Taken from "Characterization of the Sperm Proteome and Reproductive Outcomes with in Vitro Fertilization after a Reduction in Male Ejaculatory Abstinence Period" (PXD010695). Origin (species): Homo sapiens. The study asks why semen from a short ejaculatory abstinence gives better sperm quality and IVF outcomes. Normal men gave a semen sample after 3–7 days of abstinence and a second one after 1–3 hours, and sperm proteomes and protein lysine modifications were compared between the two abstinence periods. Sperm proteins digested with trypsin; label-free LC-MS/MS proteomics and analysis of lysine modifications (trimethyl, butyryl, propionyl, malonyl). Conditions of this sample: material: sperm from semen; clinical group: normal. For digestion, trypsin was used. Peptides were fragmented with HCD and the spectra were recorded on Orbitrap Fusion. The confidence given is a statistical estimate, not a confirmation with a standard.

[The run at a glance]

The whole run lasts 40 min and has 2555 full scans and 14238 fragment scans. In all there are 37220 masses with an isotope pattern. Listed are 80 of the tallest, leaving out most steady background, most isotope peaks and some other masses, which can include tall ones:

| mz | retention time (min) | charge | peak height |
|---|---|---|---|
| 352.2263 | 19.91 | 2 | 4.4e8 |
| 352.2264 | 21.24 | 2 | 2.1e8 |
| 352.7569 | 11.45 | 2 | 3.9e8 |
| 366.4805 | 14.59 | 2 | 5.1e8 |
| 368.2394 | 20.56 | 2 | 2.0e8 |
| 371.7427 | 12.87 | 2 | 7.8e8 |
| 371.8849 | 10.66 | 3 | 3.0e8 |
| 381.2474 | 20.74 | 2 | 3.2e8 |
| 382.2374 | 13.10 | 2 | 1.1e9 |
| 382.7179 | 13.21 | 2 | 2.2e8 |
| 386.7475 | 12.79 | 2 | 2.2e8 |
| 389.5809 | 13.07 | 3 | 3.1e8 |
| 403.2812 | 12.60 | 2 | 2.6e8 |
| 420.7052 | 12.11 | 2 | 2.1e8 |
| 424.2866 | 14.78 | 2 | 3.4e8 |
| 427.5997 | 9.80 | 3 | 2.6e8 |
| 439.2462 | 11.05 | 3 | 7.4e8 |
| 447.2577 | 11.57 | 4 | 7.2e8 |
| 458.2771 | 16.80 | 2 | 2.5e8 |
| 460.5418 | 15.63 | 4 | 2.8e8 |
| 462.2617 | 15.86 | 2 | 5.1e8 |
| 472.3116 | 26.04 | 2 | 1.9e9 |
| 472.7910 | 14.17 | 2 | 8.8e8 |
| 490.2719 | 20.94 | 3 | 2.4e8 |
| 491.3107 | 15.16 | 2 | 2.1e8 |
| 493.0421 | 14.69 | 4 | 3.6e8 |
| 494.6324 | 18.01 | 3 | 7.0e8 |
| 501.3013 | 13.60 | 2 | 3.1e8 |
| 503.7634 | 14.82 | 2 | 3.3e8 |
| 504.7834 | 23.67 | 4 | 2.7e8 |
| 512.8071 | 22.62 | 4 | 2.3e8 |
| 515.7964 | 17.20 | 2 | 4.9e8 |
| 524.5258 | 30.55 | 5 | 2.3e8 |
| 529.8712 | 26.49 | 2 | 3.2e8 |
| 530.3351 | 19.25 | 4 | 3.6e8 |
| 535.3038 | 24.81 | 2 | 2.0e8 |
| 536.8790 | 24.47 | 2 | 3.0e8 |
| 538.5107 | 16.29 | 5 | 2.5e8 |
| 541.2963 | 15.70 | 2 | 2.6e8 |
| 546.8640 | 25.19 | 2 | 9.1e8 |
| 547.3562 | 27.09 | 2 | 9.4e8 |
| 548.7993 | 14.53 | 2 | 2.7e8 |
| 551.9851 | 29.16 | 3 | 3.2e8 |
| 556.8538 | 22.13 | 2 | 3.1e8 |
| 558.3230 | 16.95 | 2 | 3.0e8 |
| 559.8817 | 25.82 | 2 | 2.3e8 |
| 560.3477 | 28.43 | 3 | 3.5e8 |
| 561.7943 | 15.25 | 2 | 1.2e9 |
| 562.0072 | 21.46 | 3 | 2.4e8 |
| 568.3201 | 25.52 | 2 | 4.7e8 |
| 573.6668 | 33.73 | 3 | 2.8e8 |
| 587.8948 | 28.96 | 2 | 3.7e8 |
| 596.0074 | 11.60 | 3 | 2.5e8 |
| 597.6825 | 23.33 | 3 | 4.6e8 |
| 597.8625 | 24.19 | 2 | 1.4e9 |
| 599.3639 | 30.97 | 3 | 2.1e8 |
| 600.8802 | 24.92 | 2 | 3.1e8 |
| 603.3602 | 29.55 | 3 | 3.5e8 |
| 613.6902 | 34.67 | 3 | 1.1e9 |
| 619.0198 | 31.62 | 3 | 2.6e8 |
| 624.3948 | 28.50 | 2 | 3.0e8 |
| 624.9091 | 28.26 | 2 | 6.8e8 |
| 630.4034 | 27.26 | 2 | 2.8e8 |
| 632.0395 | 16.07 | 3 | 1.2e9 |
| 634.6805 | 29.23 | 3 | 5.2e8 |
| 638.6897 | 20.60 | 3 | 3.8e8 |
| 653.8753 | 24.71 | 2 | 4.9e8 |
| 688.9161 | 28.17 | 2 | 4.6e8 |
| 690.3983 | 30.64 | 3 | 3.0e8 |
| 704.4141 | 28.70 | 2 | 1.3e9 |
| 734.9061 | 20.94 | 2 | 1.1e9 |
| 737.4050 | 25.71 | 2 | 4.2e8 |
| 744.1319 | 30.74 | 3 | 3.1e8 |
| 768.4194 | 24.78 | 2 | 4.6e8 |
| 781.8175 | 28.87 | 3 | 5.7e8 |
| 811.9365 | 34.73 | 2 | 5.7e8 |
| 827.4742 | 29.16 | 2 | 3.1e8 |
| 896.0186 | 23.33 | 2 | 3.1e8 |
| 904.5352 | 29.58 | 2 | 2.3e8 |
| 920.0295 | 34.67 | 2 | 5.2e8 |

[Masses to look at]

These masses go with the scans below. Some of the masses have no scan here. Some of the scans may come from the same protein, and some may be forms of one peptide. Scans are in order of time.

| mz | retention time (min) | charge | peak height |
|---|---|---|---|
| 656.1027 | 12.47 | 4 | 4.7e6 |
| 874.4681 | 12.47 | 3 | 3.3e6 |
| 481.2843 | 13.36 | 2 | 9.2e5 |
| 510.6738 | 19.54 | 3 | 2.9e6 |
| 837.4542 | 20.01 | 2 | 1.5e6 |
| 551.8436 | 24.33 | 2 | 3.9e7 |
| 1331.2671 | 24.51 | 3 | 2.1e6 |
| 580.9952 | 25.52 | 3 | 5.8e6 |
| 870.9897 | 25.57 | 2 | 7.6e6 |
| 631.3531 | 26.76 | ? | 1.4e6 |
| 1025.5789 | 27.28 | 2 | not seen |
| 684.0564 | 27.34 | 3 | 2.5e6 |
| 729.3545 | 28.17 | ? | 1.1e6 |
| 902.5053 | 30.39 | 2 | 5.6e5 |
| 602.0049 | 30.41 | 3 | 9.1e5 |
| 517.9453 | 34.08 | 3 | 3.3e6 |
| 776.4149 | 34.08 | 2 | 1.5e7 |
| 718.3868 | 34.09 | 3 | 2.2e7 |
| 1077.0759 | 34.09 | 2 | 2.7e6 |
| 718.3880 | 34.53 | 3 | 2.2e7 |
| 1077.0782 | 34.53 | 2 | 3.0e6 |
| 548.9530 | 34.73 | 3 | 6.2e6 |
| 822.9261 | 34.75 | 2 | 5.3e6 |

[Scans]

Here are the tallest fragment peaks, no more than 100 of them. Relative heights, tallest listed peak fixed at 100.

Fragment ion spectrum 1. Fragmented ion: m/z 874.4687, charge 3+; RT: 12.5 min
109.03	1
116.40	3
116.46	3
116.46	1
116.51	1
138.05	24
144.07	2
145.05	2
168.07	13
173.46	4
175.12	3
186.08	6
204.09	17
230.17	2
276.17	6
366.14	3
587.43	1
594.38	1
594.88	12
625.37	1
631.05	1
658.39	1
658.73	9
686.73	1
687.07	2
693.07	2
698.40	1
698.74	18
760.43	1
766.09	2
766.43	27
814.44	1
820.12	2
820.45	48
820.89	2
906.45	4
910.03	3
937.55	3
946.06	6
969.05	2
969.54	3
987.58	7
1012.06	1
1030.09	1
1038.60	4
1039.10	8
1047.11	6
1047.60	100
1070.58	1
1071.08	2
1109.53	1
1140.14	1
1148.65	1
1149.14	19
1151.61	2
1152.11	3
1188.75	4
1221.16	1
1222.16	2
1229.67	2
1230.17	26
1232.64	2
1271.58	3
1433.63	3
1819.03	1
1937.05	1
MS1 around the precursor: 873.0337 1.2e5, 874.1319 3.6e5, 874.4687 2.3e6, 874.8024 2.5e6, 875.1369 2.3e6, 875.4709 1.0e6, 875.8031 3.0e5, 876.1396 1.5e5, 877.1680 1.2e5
Marked peaks: 175.12 = y_1 | 276.17 = y_2 | 587.43 = b_1 | 1188.75 = b_4 | 594.88 = b_4++ | 138.05 = ox HexNAc fragment | 144.07 = ox HexNAc fragment | 168.07 = ox HexNAc-2H2O | 186.08 = ox HexNAc-H2O | 204.09 = ox HexNAc | 366.14 = ox HexHexNAc | 631.05 = Y0+++ | 698.74 = Y1+++ | 766.43 = Y2+++ | 820.45 = Y3+++ | 946.06 = Y0++ | 1047.60 = Y1++ | 1149.14 = Y2++ | 1230.17 = Y3++ | 230.17 = cleaved tag
Candidate peptides:
1. (+229.16)-K(+229.16)K(+229.16)EDALN(+730.26)ETR (good, 90%)
Protein: Clusterin (CLU, P10909)

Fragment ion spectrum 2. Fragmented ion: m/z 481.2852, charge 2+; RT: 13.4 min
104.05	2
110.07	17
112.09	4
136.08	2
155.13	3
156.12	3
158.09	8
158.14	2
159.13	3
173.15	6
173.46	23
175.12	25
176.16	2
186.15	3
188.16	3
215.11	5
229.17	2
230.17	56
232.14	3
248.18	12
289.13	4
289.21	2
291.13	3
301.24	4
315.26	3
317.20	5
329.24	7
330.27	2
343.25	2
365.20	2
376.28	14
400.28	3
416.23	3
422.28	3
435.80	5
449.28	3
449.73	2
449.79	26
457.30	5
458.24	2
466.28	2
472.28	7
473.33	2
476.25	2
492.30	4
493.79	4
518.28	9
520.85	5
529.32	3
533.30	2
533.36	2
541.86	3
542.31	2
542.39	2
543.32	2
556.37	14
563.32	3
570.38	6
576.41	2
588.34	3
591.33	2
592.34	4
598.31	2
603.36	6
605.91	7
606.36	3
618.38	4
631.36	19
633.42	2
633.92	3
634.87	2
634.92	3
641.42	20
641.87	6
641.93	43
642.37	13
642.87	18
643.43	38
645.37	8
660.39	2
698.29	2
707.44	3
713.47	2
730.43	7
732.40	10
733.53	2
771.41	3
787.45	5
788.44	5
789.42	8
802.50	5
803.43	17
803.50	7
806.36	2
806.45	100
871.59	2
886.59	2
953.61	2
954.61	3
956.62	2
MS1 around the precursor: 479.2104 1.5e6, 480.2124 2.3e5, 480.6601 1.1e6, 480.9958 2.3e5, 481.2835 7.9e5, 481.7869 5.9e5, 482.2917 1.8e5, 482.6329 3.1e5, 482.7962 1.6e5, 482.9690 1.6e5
Marked peaks: 175.12 = y_1 | 232.14 = y_2 | 588.34 = y_6 | 645.37 = y_7 | 317.20 = b_1 | 518.28 = b_4 | 631.36 = b_5 | 730.43 = b_6 | 787.45 = b_7 | 158.09 = y_1-NH3 | 215.11 = y_2-NH3 | 289.21 = a_1 | 603.36 = a_5 | 472.28 = prec-H2O++ | 112.09 = imm(R-NH3) | 230.17 = cleaved tag
Candidate peptides:
1. (+229.16)-SGSGLVGR (good, 90%)
Protein: Clusterin (CLU, P10909)

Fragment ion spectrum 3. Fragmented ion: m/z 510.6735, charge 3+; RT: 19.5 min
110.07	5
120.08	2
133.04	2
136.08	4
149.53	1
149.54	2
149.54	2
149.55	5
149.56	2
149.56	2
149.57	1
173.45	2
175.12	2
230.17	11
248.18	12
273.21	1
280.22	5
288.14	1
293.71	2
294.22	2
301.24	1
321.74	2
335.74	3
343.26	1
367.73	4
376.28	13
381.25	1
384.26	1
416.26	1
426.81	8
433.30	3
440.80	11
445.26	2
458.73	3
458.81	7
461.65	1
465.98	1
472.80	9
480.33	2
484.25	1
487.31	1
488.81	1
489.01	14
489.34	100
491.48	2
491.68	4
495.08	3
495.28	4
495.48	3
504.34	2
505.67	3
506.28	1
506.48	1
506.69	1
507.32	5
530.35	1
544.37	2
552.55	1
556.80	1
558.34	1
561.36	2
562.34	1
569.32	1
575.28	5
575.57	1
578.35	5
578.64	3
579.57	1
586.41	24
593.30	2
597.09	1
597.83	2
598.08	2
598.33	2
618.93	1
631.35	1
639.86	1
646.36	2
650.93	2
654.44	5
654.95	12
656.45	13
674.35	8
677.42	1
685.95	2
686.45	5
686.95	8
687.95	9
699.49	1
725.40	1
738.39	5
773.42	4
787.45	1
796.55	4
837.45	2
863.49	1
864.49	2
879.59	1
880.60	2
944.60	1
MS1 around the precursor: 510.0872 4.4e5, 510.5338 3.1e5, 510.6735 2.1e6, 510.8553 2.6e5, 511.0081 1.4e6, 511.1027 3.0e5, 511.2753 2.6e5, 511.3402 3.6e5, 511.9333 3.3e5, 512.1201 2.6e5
Marked peaks: 376.28 = y_1 | 586.41 = y_3 | 293.71 = y_3++ | 699.49 = y_4 | 796.55 = y_5 | 294.22 = b_1++ | 367.73 = b_2++ | 416.26 = b_3++ | 944.60 = b_4 | 472.80 = b_4++ | 879.59 = y_6-CH4SO | 880.60 = b_4-CH4SO | 489.34 = prec-CH4SO+++ | 230.17 = cleaved tag
Candidate peptides:
1. (+229.16)-K(+229.16)M(+15.99)PLPLK(+229.16) (good, 90%)
Protein: Phenylalanine--tRNA ligase beta subunit (FARSB, Q9NSD9)

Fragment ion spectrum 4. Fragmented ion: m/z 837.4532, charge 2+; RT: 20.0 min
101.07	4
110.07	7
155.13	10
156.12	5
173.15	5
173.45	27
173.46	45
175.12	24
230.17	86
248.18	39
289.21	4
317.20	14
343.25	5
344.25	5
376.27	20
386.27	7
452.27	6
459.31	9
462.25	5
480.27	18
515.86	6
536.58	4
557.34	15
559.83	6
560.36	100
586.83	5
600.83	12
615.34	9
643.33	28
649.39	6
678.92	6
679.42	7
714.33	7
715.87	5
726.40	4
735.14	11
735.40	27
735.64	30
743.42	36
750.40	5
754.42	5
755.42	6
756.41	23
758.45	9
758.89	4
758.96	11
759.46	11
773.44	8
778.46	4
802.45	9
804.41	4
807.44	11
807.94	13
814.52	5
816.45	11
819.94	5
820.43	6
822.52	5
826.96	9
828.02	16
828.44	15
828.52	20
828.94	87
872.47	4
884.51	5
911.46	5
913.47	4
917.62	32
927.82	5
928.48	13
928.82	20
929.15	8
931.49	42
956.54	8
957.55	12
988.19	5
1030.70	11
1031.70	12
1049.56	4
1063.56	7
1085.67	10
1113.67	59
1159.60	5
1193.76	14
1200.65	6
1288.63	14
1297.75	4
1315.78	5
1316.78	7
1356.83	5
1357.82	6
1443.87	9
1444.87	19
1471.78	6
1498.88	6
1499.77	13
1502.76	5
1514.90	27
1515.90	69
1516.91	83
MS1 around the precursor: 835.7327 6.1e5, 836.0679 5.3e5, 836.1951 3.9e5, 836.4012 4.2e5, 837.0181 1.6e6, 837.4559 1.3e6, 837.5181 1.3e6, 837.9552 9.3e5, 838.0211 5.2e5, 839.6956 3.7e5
Marked peaks: 175.12 = y_1 | 802.45 = y_7 | 931.49 = y_8 | 1159.60 = y_10 | 1288.63 = y_11 | 386.27 = b_1 | 743.42 = b_4 | 872.47 = b_5 | 1200.65 = b_8 | 600.83 = b_8++ | 1499.77 = b_11 | 750.40 = b_11++ | 913.47 = y_8-H2O | 726.40 = b_4-NH3 | 828.44 = prec-H2O++ | 828.94 = prec-NH3++ | 101.07 = imm(Q) | 230.17 = cleaved tag
Candidate peptides:
1. (+229.16)-RELDESLQVAER (firm, 98%)
Protein: Clusterin (CLU, P10909)
Probable second peptide in the scan: (+229.16)-SYYLK(+229.16)PSK(+229.16) [z=2] - 376.27 = y_1 | 480.27 = b_2 | 560.36 = y_3 | 643.33 = b_3 | 756.41 = b_4 | 917.62 = y_4 | 1030.70 = y_5 | 1113.67 = b_5 | 1193.76 = y_6 | 1297.75 = b_7 | 1356.83 = y_7

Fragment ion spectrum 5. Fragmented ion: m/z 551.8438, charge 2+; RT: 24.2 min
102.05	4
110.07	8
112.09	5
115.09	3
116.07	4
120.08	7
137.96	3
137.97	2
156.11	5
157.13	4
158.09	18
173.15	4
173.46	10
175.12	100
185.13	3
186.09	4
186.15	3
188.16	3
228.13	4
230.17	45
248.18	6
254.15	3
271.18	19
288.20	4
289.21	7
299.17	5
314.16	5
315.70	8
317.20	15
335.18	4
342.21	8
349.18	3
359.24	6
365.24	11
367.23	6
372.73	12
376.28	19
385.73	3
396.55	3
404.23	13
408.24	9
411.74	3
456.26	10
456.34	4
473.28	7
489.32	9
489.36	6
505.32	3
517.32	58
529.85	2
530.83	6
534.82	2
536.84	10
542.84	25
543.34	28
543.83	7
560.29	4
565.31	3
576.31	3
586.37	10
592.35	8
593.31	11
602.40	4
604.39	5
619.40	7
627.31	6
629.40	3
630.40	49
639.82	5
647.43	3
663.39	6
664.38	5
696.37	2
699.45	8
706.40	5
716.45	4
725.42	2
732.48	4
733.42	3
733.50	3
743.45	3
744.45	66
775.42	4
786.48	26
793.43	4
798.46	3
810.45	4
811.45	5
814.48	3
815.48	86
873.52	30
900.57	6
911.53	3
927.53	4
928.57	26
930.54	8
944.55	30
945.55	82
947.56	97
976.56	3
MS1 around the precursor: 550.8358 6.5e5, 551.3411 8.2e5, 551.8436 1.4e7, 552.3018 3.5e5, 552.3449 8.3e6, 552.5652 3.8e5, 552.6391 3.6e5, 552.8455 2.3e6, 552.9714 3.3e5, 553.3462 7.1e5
Marked peaks: 175.12 = y_1 | 288.20 = y_2 | 359.24 = y_3 | 473.28 = y_4 | 586.37 = y_5 | 699.45 = y_6 | 786.48 = y_7 | 317.20 = b_1 | 404.23 = b_2 | 517.32 = b_3 | 630.40 = b_4 | 744.45 = b_5 | 815.48 = b_6 | 928.57 = b_7 | 158.09 = y_1-NH3 | 271.18 = y_2-NH3 | 342.21 = y_3-NH3 | 456.26 = y_4-NH3 | 798.46 = b_6-NH3 | 289.21 = a_1 | 489.32 = a_3 | 716.45 = a_5 | 900.57 = a_7 | 542.84 = prec-H2O++ | 157.13 = internal AL-CO | 185.13 = internal AL | 186.09 = internal NA | 228.13 = internal IN | 299.17 = internal INA | 112.09 = imm(R-NH3) | 230.17 = cleaved tag | 543.34 = prec-H2O++ 13C
Candidate peptides:
1. (+229.16)-SSLINALR (firm, 99%)
Protein: Interferon-inducible GTPase 5 (IRGC, Q6NXR0)

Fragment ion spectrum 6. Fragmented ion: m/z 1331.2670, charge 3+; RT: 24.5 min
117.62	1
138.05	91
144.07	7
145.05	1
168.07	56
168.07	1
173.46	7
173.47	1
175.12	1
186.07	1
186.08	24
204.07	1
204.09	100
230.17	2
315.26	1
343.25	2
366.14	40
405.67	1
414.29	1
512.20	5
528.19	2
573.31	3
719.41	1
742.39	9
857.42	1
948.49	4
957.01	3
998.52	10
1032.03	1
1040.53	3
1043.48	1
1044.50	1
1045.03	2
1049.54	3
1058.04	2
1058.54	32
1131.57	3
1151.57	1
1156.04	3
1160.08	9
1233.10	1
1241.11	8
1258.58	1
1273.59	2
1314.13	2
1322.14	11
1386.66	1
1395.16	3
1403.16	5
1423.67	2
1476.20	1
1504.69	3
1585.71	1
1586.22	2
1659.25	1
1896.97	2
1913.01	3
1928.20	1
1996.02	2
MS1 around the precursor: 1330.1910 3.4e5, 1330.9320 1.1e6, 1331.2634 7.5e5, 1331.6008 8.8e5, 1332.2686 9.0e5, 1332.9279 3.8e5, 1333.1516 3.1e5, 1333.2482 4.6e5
Marked peaks: 175.12 = y_1 | 742.39 = y_5 | 857.42 = y_6 | 1043.48 = y_8 | 343.25 = b_1 | 414.29 = b_2 | 315.26 = a_1 | 138.05 = ox HexNAc fragment | 144.07 = ox HexNAc fragment | 168.07 = ox HexNAc-2H2O | 186.08 = ox HexNAc-H2O | 204.09 = ox HexNAc | 366.14 = ox HexHexNAc | 512.20 = ox HexHexNAcFuc | 528.19 = ox Hex2HexNAc | 957.01 = Y0++ | 1058.54 = Y1++ | 1131.57 = Y1+Fuc++ | 1160.08 = Y2++ | 1233.10 = Y2+Fuc++ | 1241.11 = Y3++ | 1322.14 = Y4++ | 1403.16 = Y5++ | 1913.01 = Y0 | 230.17 = cleaved tag
Candidate peptides:
1. (+229.16)-LANLTQGEDQYYLR, glycosylated (about 2077 Da of glycan, composition uncertain), taking the precursor as the M+2 isotope peak (good, 90%)
Protein: Clusterin (CLU, P10909)

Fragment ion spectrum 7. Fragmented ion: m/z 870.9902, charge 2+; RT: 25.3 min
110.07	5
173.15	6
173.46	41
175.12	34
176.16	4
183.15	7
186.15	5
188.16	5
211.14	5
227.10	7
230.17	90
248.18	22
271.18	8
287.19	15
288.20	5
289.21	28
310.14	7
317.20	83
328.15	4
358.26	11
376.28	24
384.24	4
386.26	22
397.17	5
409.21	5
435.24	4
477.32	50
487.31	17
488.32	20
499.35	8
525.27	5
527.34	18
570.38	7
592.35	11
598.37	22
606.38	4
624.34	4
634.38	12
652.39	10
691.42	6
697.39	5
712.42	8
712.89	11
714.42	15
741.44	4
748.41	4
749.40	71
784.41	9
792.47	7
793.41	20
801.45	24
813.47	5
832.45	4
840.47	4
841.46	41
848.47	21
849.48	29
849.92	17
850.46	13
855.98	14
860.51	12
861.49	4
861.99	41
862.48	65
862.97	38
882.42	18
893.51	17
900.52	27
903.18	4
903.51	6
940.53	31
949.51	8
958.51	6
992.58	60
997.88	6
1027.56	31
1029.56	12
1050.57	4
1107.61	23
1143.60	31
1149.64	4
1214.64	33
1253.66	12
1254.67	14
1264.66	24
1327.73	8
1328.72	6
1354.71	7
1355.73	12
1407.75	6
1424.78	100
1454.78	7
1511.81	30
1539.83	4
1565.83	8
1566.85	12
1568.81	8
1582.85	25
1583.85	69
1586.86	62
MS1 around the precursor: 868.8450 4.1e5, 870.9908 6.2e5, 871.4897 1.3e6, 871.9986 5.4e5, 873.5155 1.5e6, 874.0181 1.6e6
Marked peaks: 175.12 = y_1 | 288.20 = y_2 | 488.32 = y_4 | 714.42 = y_6 | 801.45 = y_7 | 900.52 = y_8 | 1029.56 = y_9 | 1143.60 = y_10 | 1214.64 = y_11 | 1327.73 = y_12 | 1424.78 = y_13 | 712.89 = y_13++ | 317.20 = b_1 | 527.34 = b_3 | 598.37 = b_4 | 712.42 = b_5 | 841.46 = b_6 | 940.53 = b_7 | 1027.56 = b_8 | 1253.66 = b_10 | 1354.71 = b_11 | 1566.85 = b_13 | 271.18 = y_2-NH3 | 697.39 = y_6-NH3 | 1407.75 = y_13-NH3 | 289.21 = a_1 | 386.26 = a_2 | 499.35 = a_3 | 570.38 = a_4 | 813.47 = a_6 | 861.99 = prec-H2O++ | 862.48 = prec-NH3++ | 183.15 = internal PL-CO | 211.14 = internal PL | 227.10 = internal PE | 310.14 = internal PET-H2O | 328.15 = internal PET | 525.27 = internal PLANE | 624.34 = internal PLANEV | 230.17 = cleaved tag | 1254.67 = b_10 13C
Candidate peptides:
1. (+229.16)-SPLANEVSPETVLR (firm, 99%)
Protein: Interferon-inducible GTPase 5 (IRGC, Q6NXR0)

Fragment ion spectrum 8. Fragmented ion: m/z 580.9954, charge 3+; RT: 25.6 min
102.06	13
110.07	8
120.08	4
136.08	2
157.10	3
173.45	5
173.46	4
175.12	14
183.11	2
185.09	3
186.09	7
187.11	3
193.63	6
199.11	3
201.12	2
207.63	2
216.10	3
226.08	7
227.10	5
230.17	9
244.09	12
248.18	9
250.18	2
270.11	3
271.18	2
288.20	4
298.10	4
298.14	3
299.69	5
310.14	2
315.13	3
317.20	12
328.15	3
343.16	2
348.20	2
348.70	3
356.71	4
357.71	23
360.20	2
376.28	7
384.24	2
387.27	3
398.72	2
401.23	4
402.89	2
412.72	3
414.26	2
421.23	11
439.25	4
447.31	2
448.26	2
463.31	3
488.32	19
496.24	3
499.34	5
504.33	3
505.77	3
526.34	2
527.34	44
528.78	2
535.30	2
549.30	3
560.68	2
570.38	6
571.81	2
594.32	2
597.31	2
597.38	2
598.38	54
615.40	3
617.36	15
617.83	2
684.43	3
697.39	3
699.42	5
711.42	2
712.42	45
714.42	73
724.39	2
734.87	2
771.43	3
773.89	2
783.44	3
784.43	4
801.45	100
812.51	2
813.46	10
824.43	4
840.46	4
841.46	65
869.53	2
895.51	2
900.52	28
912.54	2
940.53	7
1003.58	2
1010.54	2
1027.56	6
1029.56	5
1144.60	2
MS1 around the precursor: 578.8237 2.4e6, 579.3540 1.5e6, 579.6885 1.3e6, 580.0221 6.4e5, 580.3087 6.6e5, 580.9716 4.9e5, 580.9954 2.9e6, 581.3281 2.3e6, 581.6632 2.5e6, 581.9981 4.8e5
The same neutral mass as scan 7, at another charge and at about the same time. Recurring here: that scan's b_8, y_1, y_2, y_4, y_6, y_7, y_8 and y_9.
Marked peaks: 175.12 = y_1 | 288.20 = y_2 | 387.27 = y_3 | 488.32 = y_4 | 617.36 = y_5 | 714.42 = y_6 | 357.71 = y_6++ | 801.45 = y_7 | 401.23 = y_7++ | 900.52 = y_8 | 1029.56 = y_9 | 317.20 = b_1 | 414.26 = b_2 | 527.34 = b_3 | 598.38 = b_4 | 712.42 = b_5 | 841.46 = b_6 | 940.53 = b_7 | 1027.56 = b_8 | 271.18 = y_2-NH3 | 697.39 = y_6-NH3 | 348.70 = y_6-H2O++ | 783.44 = y_7-H2O | 784.43 = y_7-NH3 | 824.43 = b_6-NH3 | 1010.54 = b_8-NH3 | 499.34 = a_3 | 570.38 = a_4 | 684.43 = a_5 | 813.46 = a_6 | 912.54 = a_7 | 157.10 = internal SP-CO | 183.11 = internal TV-H2O | 185.09 = internal SP | 186.09 = internal AN | 187.11 = internal VS | 199.11 = internal PE-CO | 201.12 = internal TV | 216.10 = internal NE-CO | 226.08 = internal NE-H2O | 227.10 = internal PE | 244.09 = internal NE | 310.14 = internal PET-H2O | 315.13 = internal ANE | 328.15 = internal PET | 343.16 = internal NEV | 102.06 = imm(E) | 230.17 = cleaved tag
Candidate peptides:
1. (+229.16)-SPLANEVSPETVLR (firm, 99%)
Protein: Interferon-inducible GTPase 5 (IRGC, Q6NXR0)

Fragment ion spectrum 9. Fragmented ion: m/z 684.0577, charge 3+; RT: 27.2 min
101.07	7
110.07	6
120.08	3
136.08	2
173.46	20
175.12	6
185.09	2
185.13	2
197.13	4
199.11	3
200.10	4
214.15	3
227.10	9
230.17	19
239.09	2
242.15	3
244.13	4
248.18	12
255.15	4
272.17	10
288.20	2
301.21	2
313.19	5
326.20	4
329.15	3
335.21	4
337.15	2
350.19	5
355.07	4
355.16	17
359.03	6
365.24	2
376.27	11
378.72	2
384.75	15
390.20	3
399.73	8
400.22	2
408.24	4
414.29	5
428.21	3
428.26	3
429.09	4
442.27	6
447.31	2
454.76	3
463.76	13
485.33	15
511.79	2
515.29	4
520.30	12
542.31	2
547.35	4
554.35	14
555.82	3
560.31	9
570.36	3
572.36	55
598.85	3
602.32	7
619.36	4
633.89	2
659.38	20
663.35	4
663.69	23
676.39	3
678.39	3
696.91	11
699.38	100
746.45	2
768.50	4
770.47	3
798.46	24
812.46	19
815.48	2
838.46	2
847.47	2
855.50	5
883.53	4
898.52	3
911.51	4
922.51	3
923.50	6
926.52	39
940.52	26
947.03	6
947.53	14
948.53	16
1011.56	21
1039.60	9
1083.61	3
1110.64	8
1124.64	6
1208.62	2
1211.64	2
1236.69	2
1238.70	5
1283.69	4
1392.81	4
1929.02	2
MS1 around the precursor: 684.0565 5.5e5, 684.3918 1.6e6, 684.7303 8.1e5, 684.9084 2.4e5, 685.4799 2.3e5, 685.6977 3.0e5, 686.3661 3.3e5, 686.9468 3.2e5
Marked peaks: 175.12 = y_1 | 272.17 = y_2 | 428.26 = y_4 | 515.29 = y_5 | 602.32 = y_6 | 699.38 = y_7 | 350.19 = y_7++ | 812.46 = y_8 | 940.52 = y_9 | 1011.56 = y_10 | 1124.64 = y_11 | 301.21 = b_1 | 414.29 = b_2 | 485.33 = b_3 | 572.36 = b_4 | 798.46 = b_6 | 926.52 = b_7 | 1039.60 = b_8 | 1110.64 = b_9 | 1238.70 = b_10 | 255.15 = y_2-NH3 | 922.51 = y_9-H2O | 923.50 = y_9-NH3 | 554.35 = b_4-H2O | 770.47 = a_6 | 898.52 = a_7 | 185.09 = internal SP | 185.13 = internal LA | 197.13 = internal VP | 199.11 = internal PE-CO | 200.10 = internal AQ | 214.15 = internal QL-CO | 227.10 = internal PE | 242.15 = internal QL | 244.13 = internal SGV | 313.19 = internal QLA | 329.15 = internal PSSG | 337.15 = internal PEQ-H2O | 355.16 = internal PEQ | 428.21 = internal PSSGV | 101.07 = imm(Q) | 230.17 = cleaved tag
Candidate peptides:
1. (+229.16)-ALASPEQLAQLPSSGVPR (firm, 99%)
Protein: TSC22 domain family protein 4 (TSC22D4, Q9Y3Q8)

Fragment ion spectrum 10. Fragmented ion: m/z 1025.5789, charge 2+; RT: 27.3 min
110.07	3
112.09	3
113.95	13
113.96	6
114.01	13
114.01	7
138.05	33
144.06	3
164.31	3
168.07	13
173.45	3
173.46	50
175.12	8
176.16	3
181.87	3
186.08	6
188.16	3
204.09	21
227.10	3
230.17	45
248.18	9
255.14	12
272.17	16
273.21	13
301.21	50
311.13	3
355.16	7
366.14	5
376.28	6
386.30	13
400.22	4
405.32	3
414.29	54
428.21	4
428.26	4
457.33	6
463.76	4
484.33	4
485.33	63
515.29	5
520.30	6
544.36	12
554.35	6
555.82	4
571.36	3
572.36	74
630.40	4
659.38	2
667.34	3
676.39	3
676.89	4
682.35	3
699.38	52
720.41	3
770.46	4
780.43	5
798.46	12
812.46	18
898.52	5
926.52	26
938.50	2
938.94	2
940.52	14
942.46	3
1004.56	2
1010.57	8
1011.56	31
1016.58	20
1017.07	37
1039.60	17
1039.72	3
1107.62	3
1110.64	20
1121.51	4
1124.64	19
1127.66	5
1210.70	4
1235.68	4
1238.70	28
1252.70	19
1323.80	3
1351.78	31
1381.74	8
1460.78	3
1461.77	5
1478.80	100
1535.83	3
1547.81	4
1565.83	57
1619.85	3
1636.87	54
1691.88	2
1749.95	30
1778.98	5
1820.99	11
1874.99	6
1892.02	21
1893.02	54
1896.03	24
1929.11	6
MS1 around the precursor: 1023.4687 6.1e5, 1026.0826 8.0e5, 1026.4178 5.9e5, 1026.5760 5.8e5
The same neutral mass as scan 9, in a different charge state and at about the same time. Shared peaks include scan 9's y_2, y_4, y_5, y_7, y_8, y_9, y_10 and y_11.
Marked peaks: 175.12 = y_1 | 272.17 = y_2 | 428.26 = y_4 | 515.29 = y_5 | 699.38 = y_7 | 812.46 = y_8 | 940.52 = y_9 | 1011.56 = y_10 | 1124.64 = y_11 | 1252.70 = y_12 | 1381.74 = y_13 | 1478.80 = y_14 | 1565.83 = y_15 | 1636.87 = y_16 | 1749.95 = y_17 | 301.21 = b_1 | 414.29 = b_2 | 485.33 = b_3 | 572.36 = b_4 | 798.46 = b_6 | 926.52 = b_7 | 1039.60 = b_8 | 1110.64 = b_9 | 1238.70 = b_10 | 1351.78 = b_11 | 1778.98 = b_16 | 255.14 = y_2-NH3 | 682.35 = y_7-NH3 | 1107.62 = y_11-NH3 | 1235.68 = y_12-NH3 | 1460.78 = y_14-H2O | 1461.77 = y_14-NH3 | 1547.81 = y_15-H2O | 1619.85 = y_16-NH3 | 554.35 = b_4-H2O | 273.21 = a_1 | 386.30 = a_2 | 457.33 = a_3 | 544.36 = a_4 | 770.46 = a_6 | 898.52 = a_7 | 1210.70 = a_10 | 1016.58 = prec-H2O++ | 1017.07 = prec-NH3++ | 227.10 = internal PE | 355.16 = internal PEQ | 428.21 = internal PSSGV | 667.34 = internal PEQLAQ | 112.09 = imm(R-NH3) | 230.17 = cleaved tag
Candidate peptides:
1. (+229.16)-ALASPEQLAQLPSSGVPR (firm, 99%)
Protein: TSC22 domain family protein 4 (TSC22D4, Q9Y3Q8)

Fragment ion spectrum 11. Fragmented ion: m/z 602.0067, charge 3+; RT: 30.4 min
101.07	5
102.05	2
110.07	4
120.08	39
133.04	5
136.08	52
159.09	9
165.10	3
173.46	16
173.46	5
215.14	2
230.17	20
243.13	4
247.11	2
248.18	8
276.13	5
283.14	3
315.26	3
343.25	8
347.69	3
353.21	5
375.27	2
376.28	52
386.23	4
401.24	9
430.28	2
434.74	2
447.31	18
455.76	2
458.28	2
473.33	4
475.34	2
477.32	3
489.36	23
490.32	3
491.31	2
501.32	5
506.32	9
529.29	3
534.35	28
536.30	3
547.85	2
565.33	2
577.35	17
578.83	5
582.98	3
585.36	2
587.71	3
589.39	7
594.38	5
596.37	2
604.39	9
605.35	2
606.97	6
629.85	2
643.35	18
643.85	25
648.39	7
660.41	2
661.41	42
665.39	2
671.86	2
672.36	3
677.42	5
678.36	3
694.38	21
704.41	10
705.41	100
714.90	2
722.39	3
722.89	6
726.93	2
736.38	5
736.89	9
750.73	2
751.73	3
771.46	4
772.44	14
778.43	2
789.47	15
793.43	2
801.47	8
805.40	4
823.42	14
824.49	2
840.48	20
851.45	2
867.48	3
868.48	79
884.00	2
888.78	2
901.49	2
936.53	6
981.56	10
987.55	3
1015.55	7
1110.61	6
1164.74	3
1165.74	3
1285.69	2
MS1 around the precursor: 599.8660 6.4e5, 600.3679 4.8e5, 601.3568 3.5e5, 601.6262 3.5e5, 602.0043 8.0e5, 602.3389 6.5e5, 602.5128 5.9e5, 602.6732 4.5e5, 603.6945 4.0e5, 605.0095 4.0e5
Marked peaks: 376.28 = y_1 | 489.36 = y_2 | 604.39 = y_3 | 661.41 = y_4 | 789.47 = y_5 | 936.53 = y_6 | 343.25 = b_1 | 506.32 = b_2 | 577.35 = b_3 | 705.41 = b_4 | 868.48 = b_5 | 1015.55 = b_6 | 771.46 = y_5-H2O | 772.44 = y_5-NH3 | 386.23 = y_5-H2O++ | 851.45 = b_5-NH3 | 315.26 = a_1 | 677.42 = a_4 | 840.48 = a_5 | 987.55 = a_6 | 276.13 = internal FQ | 101.07 = imm(Q) | 120.08 = imm(F) | 136.08 = imm(Y) | 230.17 = cleaved tag
Candidate peptides:
1. (+229.16)-LYAQYFQGDLK(+229.16) (firm, 99%)
Protein: [Pyruvate dehydrogenase (acetyl-transferring)] kinase isozyme 1, mitochondrial (PDK1, Q15118)
Probable second peptide in the scan: (+229.16)-ISAFGYLEC(+57.02)SAK(+229.16) [z=3] - 430.28 = b_2 | 447.31 = y_2 | 501.32 = b_3 | 534.35 = y_3 | 648.39 = b_4 | 694.38 = y_4 | 823.42 = y_5 | 981.56 = b_7 | 1110.61 = b_8

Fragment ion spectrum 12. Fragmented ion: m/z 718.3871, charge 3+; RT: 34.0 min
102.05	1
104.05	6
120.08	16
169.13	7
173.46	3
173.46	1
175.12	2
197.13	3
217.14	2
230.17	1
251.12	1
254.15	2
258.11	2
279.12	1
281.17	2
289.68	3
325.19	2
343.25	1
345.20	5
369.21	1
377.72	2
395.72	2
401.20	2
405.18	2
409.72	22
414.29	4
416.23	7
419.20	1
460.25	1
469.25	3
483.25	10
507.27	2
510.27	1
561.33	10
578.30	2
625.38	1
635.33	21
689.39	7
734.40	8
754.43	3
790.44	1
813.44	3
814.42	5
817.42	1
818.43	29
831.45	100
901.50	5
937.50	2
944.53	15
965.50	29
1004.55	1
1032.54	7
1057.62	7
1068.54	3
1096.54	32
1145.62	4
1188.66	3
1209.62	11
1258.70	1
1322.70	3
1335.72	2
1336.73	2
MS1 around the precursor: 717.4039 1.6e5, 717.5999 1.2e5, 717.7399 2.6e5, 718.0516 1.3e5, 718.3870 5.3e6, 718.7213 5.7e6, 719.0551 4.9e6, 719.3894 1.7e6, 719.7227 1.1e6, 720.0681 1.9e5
Marked peaks: 175.12 = y_1 | 507.27 = y_4 | 578.30 = y_5 | 635.33 = y_6 | 734.40 = y_7 | 831.45 = y_8 | 416.23 = y_8++ | 944.53 = y_9 | 1057.62 = y_10 | 1188.66 = y_11 | 1335.72 = y_12 | 343.25 = b_1 | 414.29 = b_2 | 561.33 = b_3 | 689.39 = b_4 | 818.43 = b_5 | 965.50 = b_6 | 1096.54 = b_7 | 1209.62 = b_8 | 1322.70 = b_9 | 419.20 = y_3-NH3 | 814.42 = y_8-NH3 | 625.38 = b_4-CH4SO | 754.43 = b_5-CH4SO | 901.50 = b_6-CH4SO | 1032.54 = b_7-CH4SO | 1145.62 = b_8-CH4SO | 1258.70 = b_9-CH4SO | 790.44 = a_5 | 937.50 = a_6 | 1068.54 = a_7 | 169.13 = internal PV-CO | 197.13 = internal PV | 251.12 = internal FM-CO | 254.15 = internal PVG | 258.11 = internal QE | 279.12 = internal FM | 325.19 = internal PVGA | 405.18 = internal QEF | 510.27 = internal PVGAAN | 102.05 = imm(E) | 104.05 = imm(M) | 120.08 = imm(F) | 230.17 = cleaved tag | 1336.73 = y_12 13C
Candidate peptides:
1. (+229.16)-LAM(+15.99)QEFMILPVGAANFR (firm, 99%)
Protein: Alpha-enolase (ENO1, P06733)

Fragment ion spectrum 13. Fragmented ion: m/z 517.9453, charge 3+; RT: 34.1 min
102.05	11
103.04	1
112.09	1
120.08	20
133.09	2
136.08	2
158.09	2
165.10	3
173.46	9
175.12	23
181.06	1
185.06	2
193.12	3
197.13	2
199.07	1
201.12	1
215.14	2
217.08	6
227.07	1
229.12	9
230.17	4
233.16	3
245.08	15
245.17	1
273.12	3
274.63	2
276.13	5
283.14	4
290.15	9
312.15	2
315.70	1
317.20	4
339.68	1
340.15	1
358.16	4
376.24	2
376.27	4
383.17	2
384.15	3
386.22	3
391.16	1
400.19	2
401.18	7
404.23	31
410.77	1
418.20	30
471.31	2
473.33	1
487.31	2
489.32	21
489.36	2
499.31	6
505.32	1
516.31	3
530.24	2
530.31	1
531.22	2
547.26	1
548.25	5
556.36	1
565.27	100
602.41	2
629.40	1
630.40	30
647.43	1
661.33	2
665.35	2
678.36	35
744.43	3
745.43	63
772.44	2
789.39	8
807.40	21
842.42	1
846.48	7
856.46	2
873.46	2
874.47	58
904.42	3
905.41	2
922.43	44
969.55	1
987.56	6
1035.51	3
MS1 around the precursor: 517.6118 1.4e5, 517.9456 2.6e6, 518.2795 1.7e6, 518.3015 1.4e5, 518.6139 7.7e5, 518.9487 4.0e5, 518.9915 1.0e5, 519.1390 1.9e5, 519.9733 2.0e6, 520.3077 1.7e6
Marked peaks: 175.12 = y_1 | 290.15 = y_2 | 418.20 = y_3 | 565.27 = y_4 | 283.14 = y_4++ | 678.36 = y_5 | 339.68 = y_5++ | 807.40 = y_6 | 922.43 = y_7 | 1035.51 = y_8 | 317.20 = b_1 | 404.23 = b_2 | 630.40 = b_4 | 745.43 = b_5 | 874.47 = b_6 | 987.56 = b_7 | 158.09 = y_1-NH3 | 273.12 = y_2-NH3 | 400.19 = y_3-H2O | 401.18 = y_3-NH3 | 547.26 = y_4-H2O | 548.25 = y_4-NH3 | 274.63 = y_4-NH3++ | 661.33 = y_5-NH3 | 789.39 = y_6-H2O | 904.42 = y_7-H2O | 386.22 = b_2-H2O | 499.31 = b_3-H2O | 856.46 = b_6-H2O | 969.55 = b_7-H2O | 376.24 = a_2 | 489.32 = a_3 | 602.41 = a_4 | 846.48 = a_6 | 201.12 = internal SI | 217.08 = internal DE-CO | 227.07 = internal DE-H2O | 229.12 = internal ID | 245.08 = internal DE | 276.13 = internal FQ | 340.15 = internal IDE-H2O | 358.16 = internal IDE | 391.16 = internal FQD | 102.05 = imm(E) | 112.09 = imm(R-NH3) | 120.08 = imm(F) | 230.17 = cleaved tag
Candidate peptides:
1. (+229.16)-SSIIDELFQDR (firm, 99%)
Protein: Clusterin (CLU, P10909)

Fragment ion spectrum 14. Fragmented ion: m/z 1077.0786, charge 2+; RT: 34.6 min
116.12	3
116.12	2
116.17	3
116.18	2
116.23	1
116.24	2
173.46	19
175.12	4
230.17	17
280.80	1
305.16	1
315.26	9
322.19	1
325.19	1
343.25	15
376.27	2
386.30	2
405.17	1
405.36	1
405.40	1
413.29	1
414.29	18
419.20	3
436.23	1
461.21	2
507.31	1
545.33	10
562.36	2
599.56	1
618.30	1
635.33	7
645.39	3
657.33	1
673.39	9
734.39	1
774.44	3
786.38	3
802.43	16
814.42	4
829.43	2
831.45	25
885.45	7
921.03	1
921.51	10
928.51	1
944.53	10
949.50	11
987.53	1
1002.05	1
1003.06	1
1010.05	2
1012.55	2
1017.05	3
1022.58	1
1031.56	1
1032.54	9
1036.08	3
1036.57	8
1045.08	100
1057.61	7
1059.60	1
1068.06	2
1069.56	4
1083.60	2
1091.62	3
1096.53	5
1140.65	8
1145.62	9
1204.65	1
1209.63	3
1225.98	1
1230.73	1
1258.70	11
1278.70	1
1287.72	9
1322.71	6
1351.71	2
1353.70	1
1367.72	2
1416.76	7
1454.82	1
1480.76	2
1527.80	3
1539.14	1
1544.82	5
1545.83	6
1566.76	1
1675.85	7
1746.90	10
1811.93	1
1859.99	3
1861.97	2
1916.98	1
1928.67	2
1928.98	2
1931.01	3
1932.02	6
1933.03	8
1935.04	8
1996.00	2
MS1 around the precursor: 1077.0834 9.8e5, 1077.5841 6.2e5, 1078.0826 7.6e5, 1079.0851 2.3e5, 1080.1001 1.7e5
Same neutral mass as scan 12, at another charge. A modification may sit on another residue here, which would move the fragments between the two sites. Recurring here: scan 12's b_8, b_9, y_1, y_6, y_7, y_8, y_9 and y_10.
Marked peaks: 175.12 = y_1 | 322.19 = y_2 | 436.23 = y_3 | 635.33 = y_6 | 734.39 = y_7 | 831.45 = y_8 | 944.53 = y_9 | 1057.61 = y_10 | 1204.65 = y_11 | 1480.76 = y_13 | 343.25 = b_1 | 414.29 = b_2 | 545.33 = b_3 | 673.39 = b_4 | 802.43 = b_5 | 949.50 = b_6 | 1096.53 = b_7 | 1209.63 = b_8 | 1322.71 = b_9 | 305.16 = y_2-NH3 | 419.20 = y_3-NH3 | 618.30 = y_6-NH3 | 814.42 = y_8-NH3 | 1140.65 = y_11-CH4SO | 1287.72 = y_12-CH4SO | 1416.76 = y_13-CH4SO | 1544.82 = y_14-CH4SO | 1675.85 = y_15-CH4SO | 1746.90 = y_16-CH4SO | 1032.54 = b_7-CH4SO | 1145.62 = b_8-CH4SO | 1258.70 = b_9-CH4SO | 1454.82 = b_11-CH4SO | 315.26 = a_1 | 386.30 = a_2 | 645.39 = a_4 | 774.44 = a_5 | 921.51 = a_6 | 1045.08 = prec-CH4SO++ | 325.19 = internal PVGA | 405.17 = internal QEF | 230.17 = cleaved tag | 1545.83 = y_14-CH4SO 13C
Candidate peptides:
1. (+229.16)-LAMQEFM(+15.99)ILPVGAANFR (firm, 99%)
Protein: Alpha-enolase (ENO1, P06733)

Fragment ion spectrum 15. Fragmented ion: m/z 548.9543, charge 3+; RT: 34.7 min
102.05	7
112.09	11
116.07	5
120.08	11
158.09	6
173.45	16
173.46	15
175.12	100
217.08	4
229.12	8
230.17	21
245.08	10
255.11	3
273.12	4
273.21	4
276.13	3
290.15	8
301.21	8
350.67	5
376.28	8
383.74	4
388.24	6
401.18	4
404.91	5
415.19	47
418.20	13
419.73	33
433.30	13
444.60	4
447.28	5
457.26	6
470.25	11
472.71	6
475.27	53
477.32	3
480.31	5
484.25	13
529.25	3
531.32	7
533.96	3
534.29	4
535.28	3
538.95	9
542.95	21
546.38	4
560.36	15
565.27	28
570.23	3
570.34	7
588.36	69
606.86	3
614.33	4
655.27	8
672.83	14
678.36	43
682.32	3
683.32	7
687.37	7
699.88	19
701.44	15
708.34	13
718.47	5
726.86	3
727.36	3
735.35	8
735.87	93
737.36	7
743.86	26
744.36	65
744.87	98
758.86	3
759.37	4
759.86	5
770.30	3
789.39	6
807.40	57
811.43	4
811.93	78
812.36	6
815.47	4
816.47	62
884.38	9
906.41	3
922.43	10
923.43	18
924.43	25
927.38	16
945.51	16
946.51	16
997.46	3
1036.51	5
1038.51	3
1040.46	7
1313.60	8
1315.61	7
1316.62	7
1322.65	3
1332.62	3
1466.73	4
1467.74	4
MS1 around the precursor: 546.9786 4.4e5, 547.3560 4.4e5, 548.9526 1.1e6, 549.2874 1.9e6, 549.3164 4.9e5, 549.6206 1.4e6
Against scan 13, the neutral mass is about 93.03 Da heavier. Recurring here: scan 13's y_1, y_2, y_3, y_4 and y_5.
Marked peaks: 175.12 = y_1 | 290.15 = y_2 | 418.20 = y_3 | 565.27 = y_4 | 678.36 = y_5 | 415.19 = y_6++ | 472.71 = y_7++ | 529.25 = y_8++ | 672.83 = y_11++ | 301.21 = b_1 | 388.24 = b_2 | 475.27 = b_3 | 588.36 = b_4 | 701.44 = b_5 | 816.47 = b_6 | 158.09 = y_1-NH3 | 273.12 = y_2-NH3 | 401.18 = y_3-NH3 | 812.36 = y_6-NH3 | 927.38 = y_7-NH3 | 1040.46 = y_8-NH3 | 457.26 = b_3-H2O | 570.34 = b_4-H2O | 273.21 = a_1 | 447.28 = a_3 | 560.36 = a_4 | 542.95 = prec-H2O+++ | 112.09 = imm(R-NH3) | 120.08 = imm(F) | 230.17 = cleaved tag
Candidate peptides:
1. (+229.16)-ASSIIDELFQDR with a sodium ion in place of a proton (+21.982 Da) (unlocalised) (good, 90%)
Protein: Clusterin (CLU, P10909)

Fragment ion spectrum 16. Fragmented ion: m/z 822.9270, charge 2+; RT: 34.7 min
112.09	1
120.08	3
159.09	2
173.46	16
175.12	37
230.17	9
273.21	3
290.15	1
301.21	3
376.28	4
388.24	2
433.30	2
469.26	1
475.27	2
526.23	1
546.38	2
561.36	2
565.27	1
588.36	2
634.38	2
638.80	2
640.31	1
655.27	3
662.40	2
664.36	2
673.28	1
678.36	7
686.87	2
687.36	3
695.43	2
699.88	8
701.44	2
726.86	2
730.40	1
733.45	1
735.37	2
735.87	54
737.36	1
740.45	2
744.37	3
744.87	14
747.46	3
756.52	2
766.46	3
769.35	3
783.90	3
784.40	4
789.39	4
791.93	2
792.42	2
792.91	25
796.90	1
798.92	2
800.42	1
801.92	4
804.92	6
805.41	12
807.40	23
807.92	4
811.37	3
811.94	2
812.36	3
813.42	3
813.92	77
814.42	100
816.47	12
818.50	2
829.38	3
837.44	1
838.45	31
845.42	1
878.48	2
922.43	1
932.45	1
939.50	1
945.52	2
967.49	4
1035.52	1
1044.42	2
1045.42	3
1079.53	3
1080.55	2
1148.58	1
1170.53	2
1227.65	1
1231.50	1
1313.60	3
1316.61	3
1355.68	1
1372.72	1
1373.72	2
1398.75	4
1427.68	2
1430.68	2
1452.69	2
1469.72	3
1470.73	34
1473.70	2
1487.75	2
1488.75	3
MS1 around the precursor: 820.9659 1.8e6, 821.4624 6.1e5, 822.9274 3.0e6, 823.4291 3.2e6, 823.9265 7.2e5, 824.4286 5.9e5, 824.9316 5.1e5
Same neutral mass as scan 15, at another charge and at about the same time. A modification may sit on another residue here, which would move the fragments between the two sites. Recurring here: that scan's b_2, b_3, b_4, b_5, y_1, y_2, y_4 and y_5.
Marked peaks: 175.12 = y_1 | 290.15 = y_2 | 565.27 = y_4 | 678.36 = y_5 | 807.40 = y_6 | 301.21 = b_1 | 388.24 = b_2 | 475.27 = b_3 | 588.36 = b_4 | 701.44 = b_5 | 838.45 = b_6 | 967.49 = b_7 | 1227.65 = b_9 | 1470.73 = b_11 | 789.39 = y_6-H2O | 273.21 = a_1 | 939.50 = a_7 | 813.92 = prec-H2O++ | 814.42 = prec-NH3++ | 112.09 = imm(R-NH3) | 120.08 = imm(F) | 230.17 = cleaved tag
Candidate peptides:
1. (+229.16)-ASSIIDELFQDR with a sodium ion in place of a proton (+21.982 Da); the site is not settled (good, 90%)
Protein: Clusterin (CLU, P10909)

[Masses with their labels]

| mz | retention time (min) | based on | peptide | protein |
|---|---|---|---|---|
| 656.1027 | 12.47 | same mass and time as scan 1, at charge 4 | (+229.16)-K(+229.16)K(+229.16)EDALN(+730.26)ETR | CLU |
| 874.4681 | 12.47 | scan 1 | (+229.16)-K(+229.16)K(+229.16)EDALN(+730.26)ETR | CLU |
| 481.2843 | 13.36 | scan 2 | (+229.16)-SGSGLVGR | CLU |
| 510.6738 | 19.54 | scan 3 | (+229.16)-K(+229.16)M(+15.99)PLPLK(+229.16) | FARSB |
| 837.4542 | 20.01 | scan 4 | (+229.16)-RELDESLQVAER | CLU |
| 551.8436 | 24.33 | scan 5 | (+229.16)-SSLINALR | IRGC |
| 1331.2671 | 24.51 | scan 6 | (+229.16)-LANLTQGEDQYYLR, glycosylated (about 2077 Da of glycan, composition uncertain), taking the precursor as the M+2 isotope peak | CLU |
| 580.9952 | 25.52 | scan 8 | (+229.16)-SPLANEVSPETVLR | IRGC |
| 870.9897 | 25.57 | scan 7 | (+229.16)-SPLANEVSPETVLR | IRGC |
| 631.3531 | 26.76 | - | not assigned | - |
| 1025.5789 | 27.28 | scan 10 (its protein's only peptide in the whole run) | (+229.16)-ALASPEQLAQLPSSGVPR | TSC22D4 (rests on one peptide) |
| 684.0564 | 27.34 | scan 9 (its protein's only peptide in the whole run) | (+229.16)-ALASPEQLAQLPSSGVPR | TSC22D4 (rests on one peptide) |
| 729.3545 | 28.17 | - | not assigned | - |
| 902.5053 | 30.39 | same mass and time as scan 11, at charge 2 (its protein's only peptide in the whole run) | (+229.16)-LYAQYFQGDLK(+229.16) | PDK1 (rests on one peptide) |
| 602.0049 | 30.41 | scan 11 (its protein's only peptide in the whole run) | (+229.16)-LYAQYFQGDLK(+229.16) | PDK1 (rests on one peptide) |
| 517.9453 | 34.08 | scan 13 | (+229.16)-SSIIDELFQDR | CLU |
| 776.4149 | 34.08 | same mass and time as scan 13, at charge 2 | (+229.16)-SSIIDELFQDR | CLU |
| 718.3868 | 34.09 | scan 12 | (+229.16)-LAM(+15.99)QEFMILPVGAANFR | ENO1 |
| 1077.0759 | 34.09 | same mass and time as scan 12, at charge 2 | (+229.16)-LAM(+15.99)QEFMILPVGAANFR | ENO1 |
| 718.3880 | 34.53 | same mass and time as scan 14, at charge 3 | (+229.16)-LAMQEFM(+15.99)ILPVGAANFR | ENO1 |
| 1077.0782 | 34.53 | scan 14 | (+229.16)-LAMQEFM(+15.99)ILPVGAANFR | ENO1 |
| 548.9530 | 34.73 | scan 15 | (+229.16)-ASSIIDELFQDR, carrying a sodium ion in place of a proton (+21.982 Da) at an undetermined site | CLU |
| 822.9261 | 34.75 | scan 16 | (+229.16)-ASSIIDELFQDR plus a sodium ion in place of a proton (+21.982 Da), site not determined | CLU |

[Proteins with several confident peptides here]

- Scans 1, 2, 4, 6, 13, 15 and 16: 6 peptides of Clusterin (CLU, P10909). These scans cover residues 80-89, 131-138, 183-194, 325-336 and 372-385 of its 449 residues.
- Scans 5, 7 and 8: 2 peptides of Interferon-inducible GTPase 5 (IRGC, Q6NXR0). These scans cover residues 68-75 and 332-345 of its 463 residues.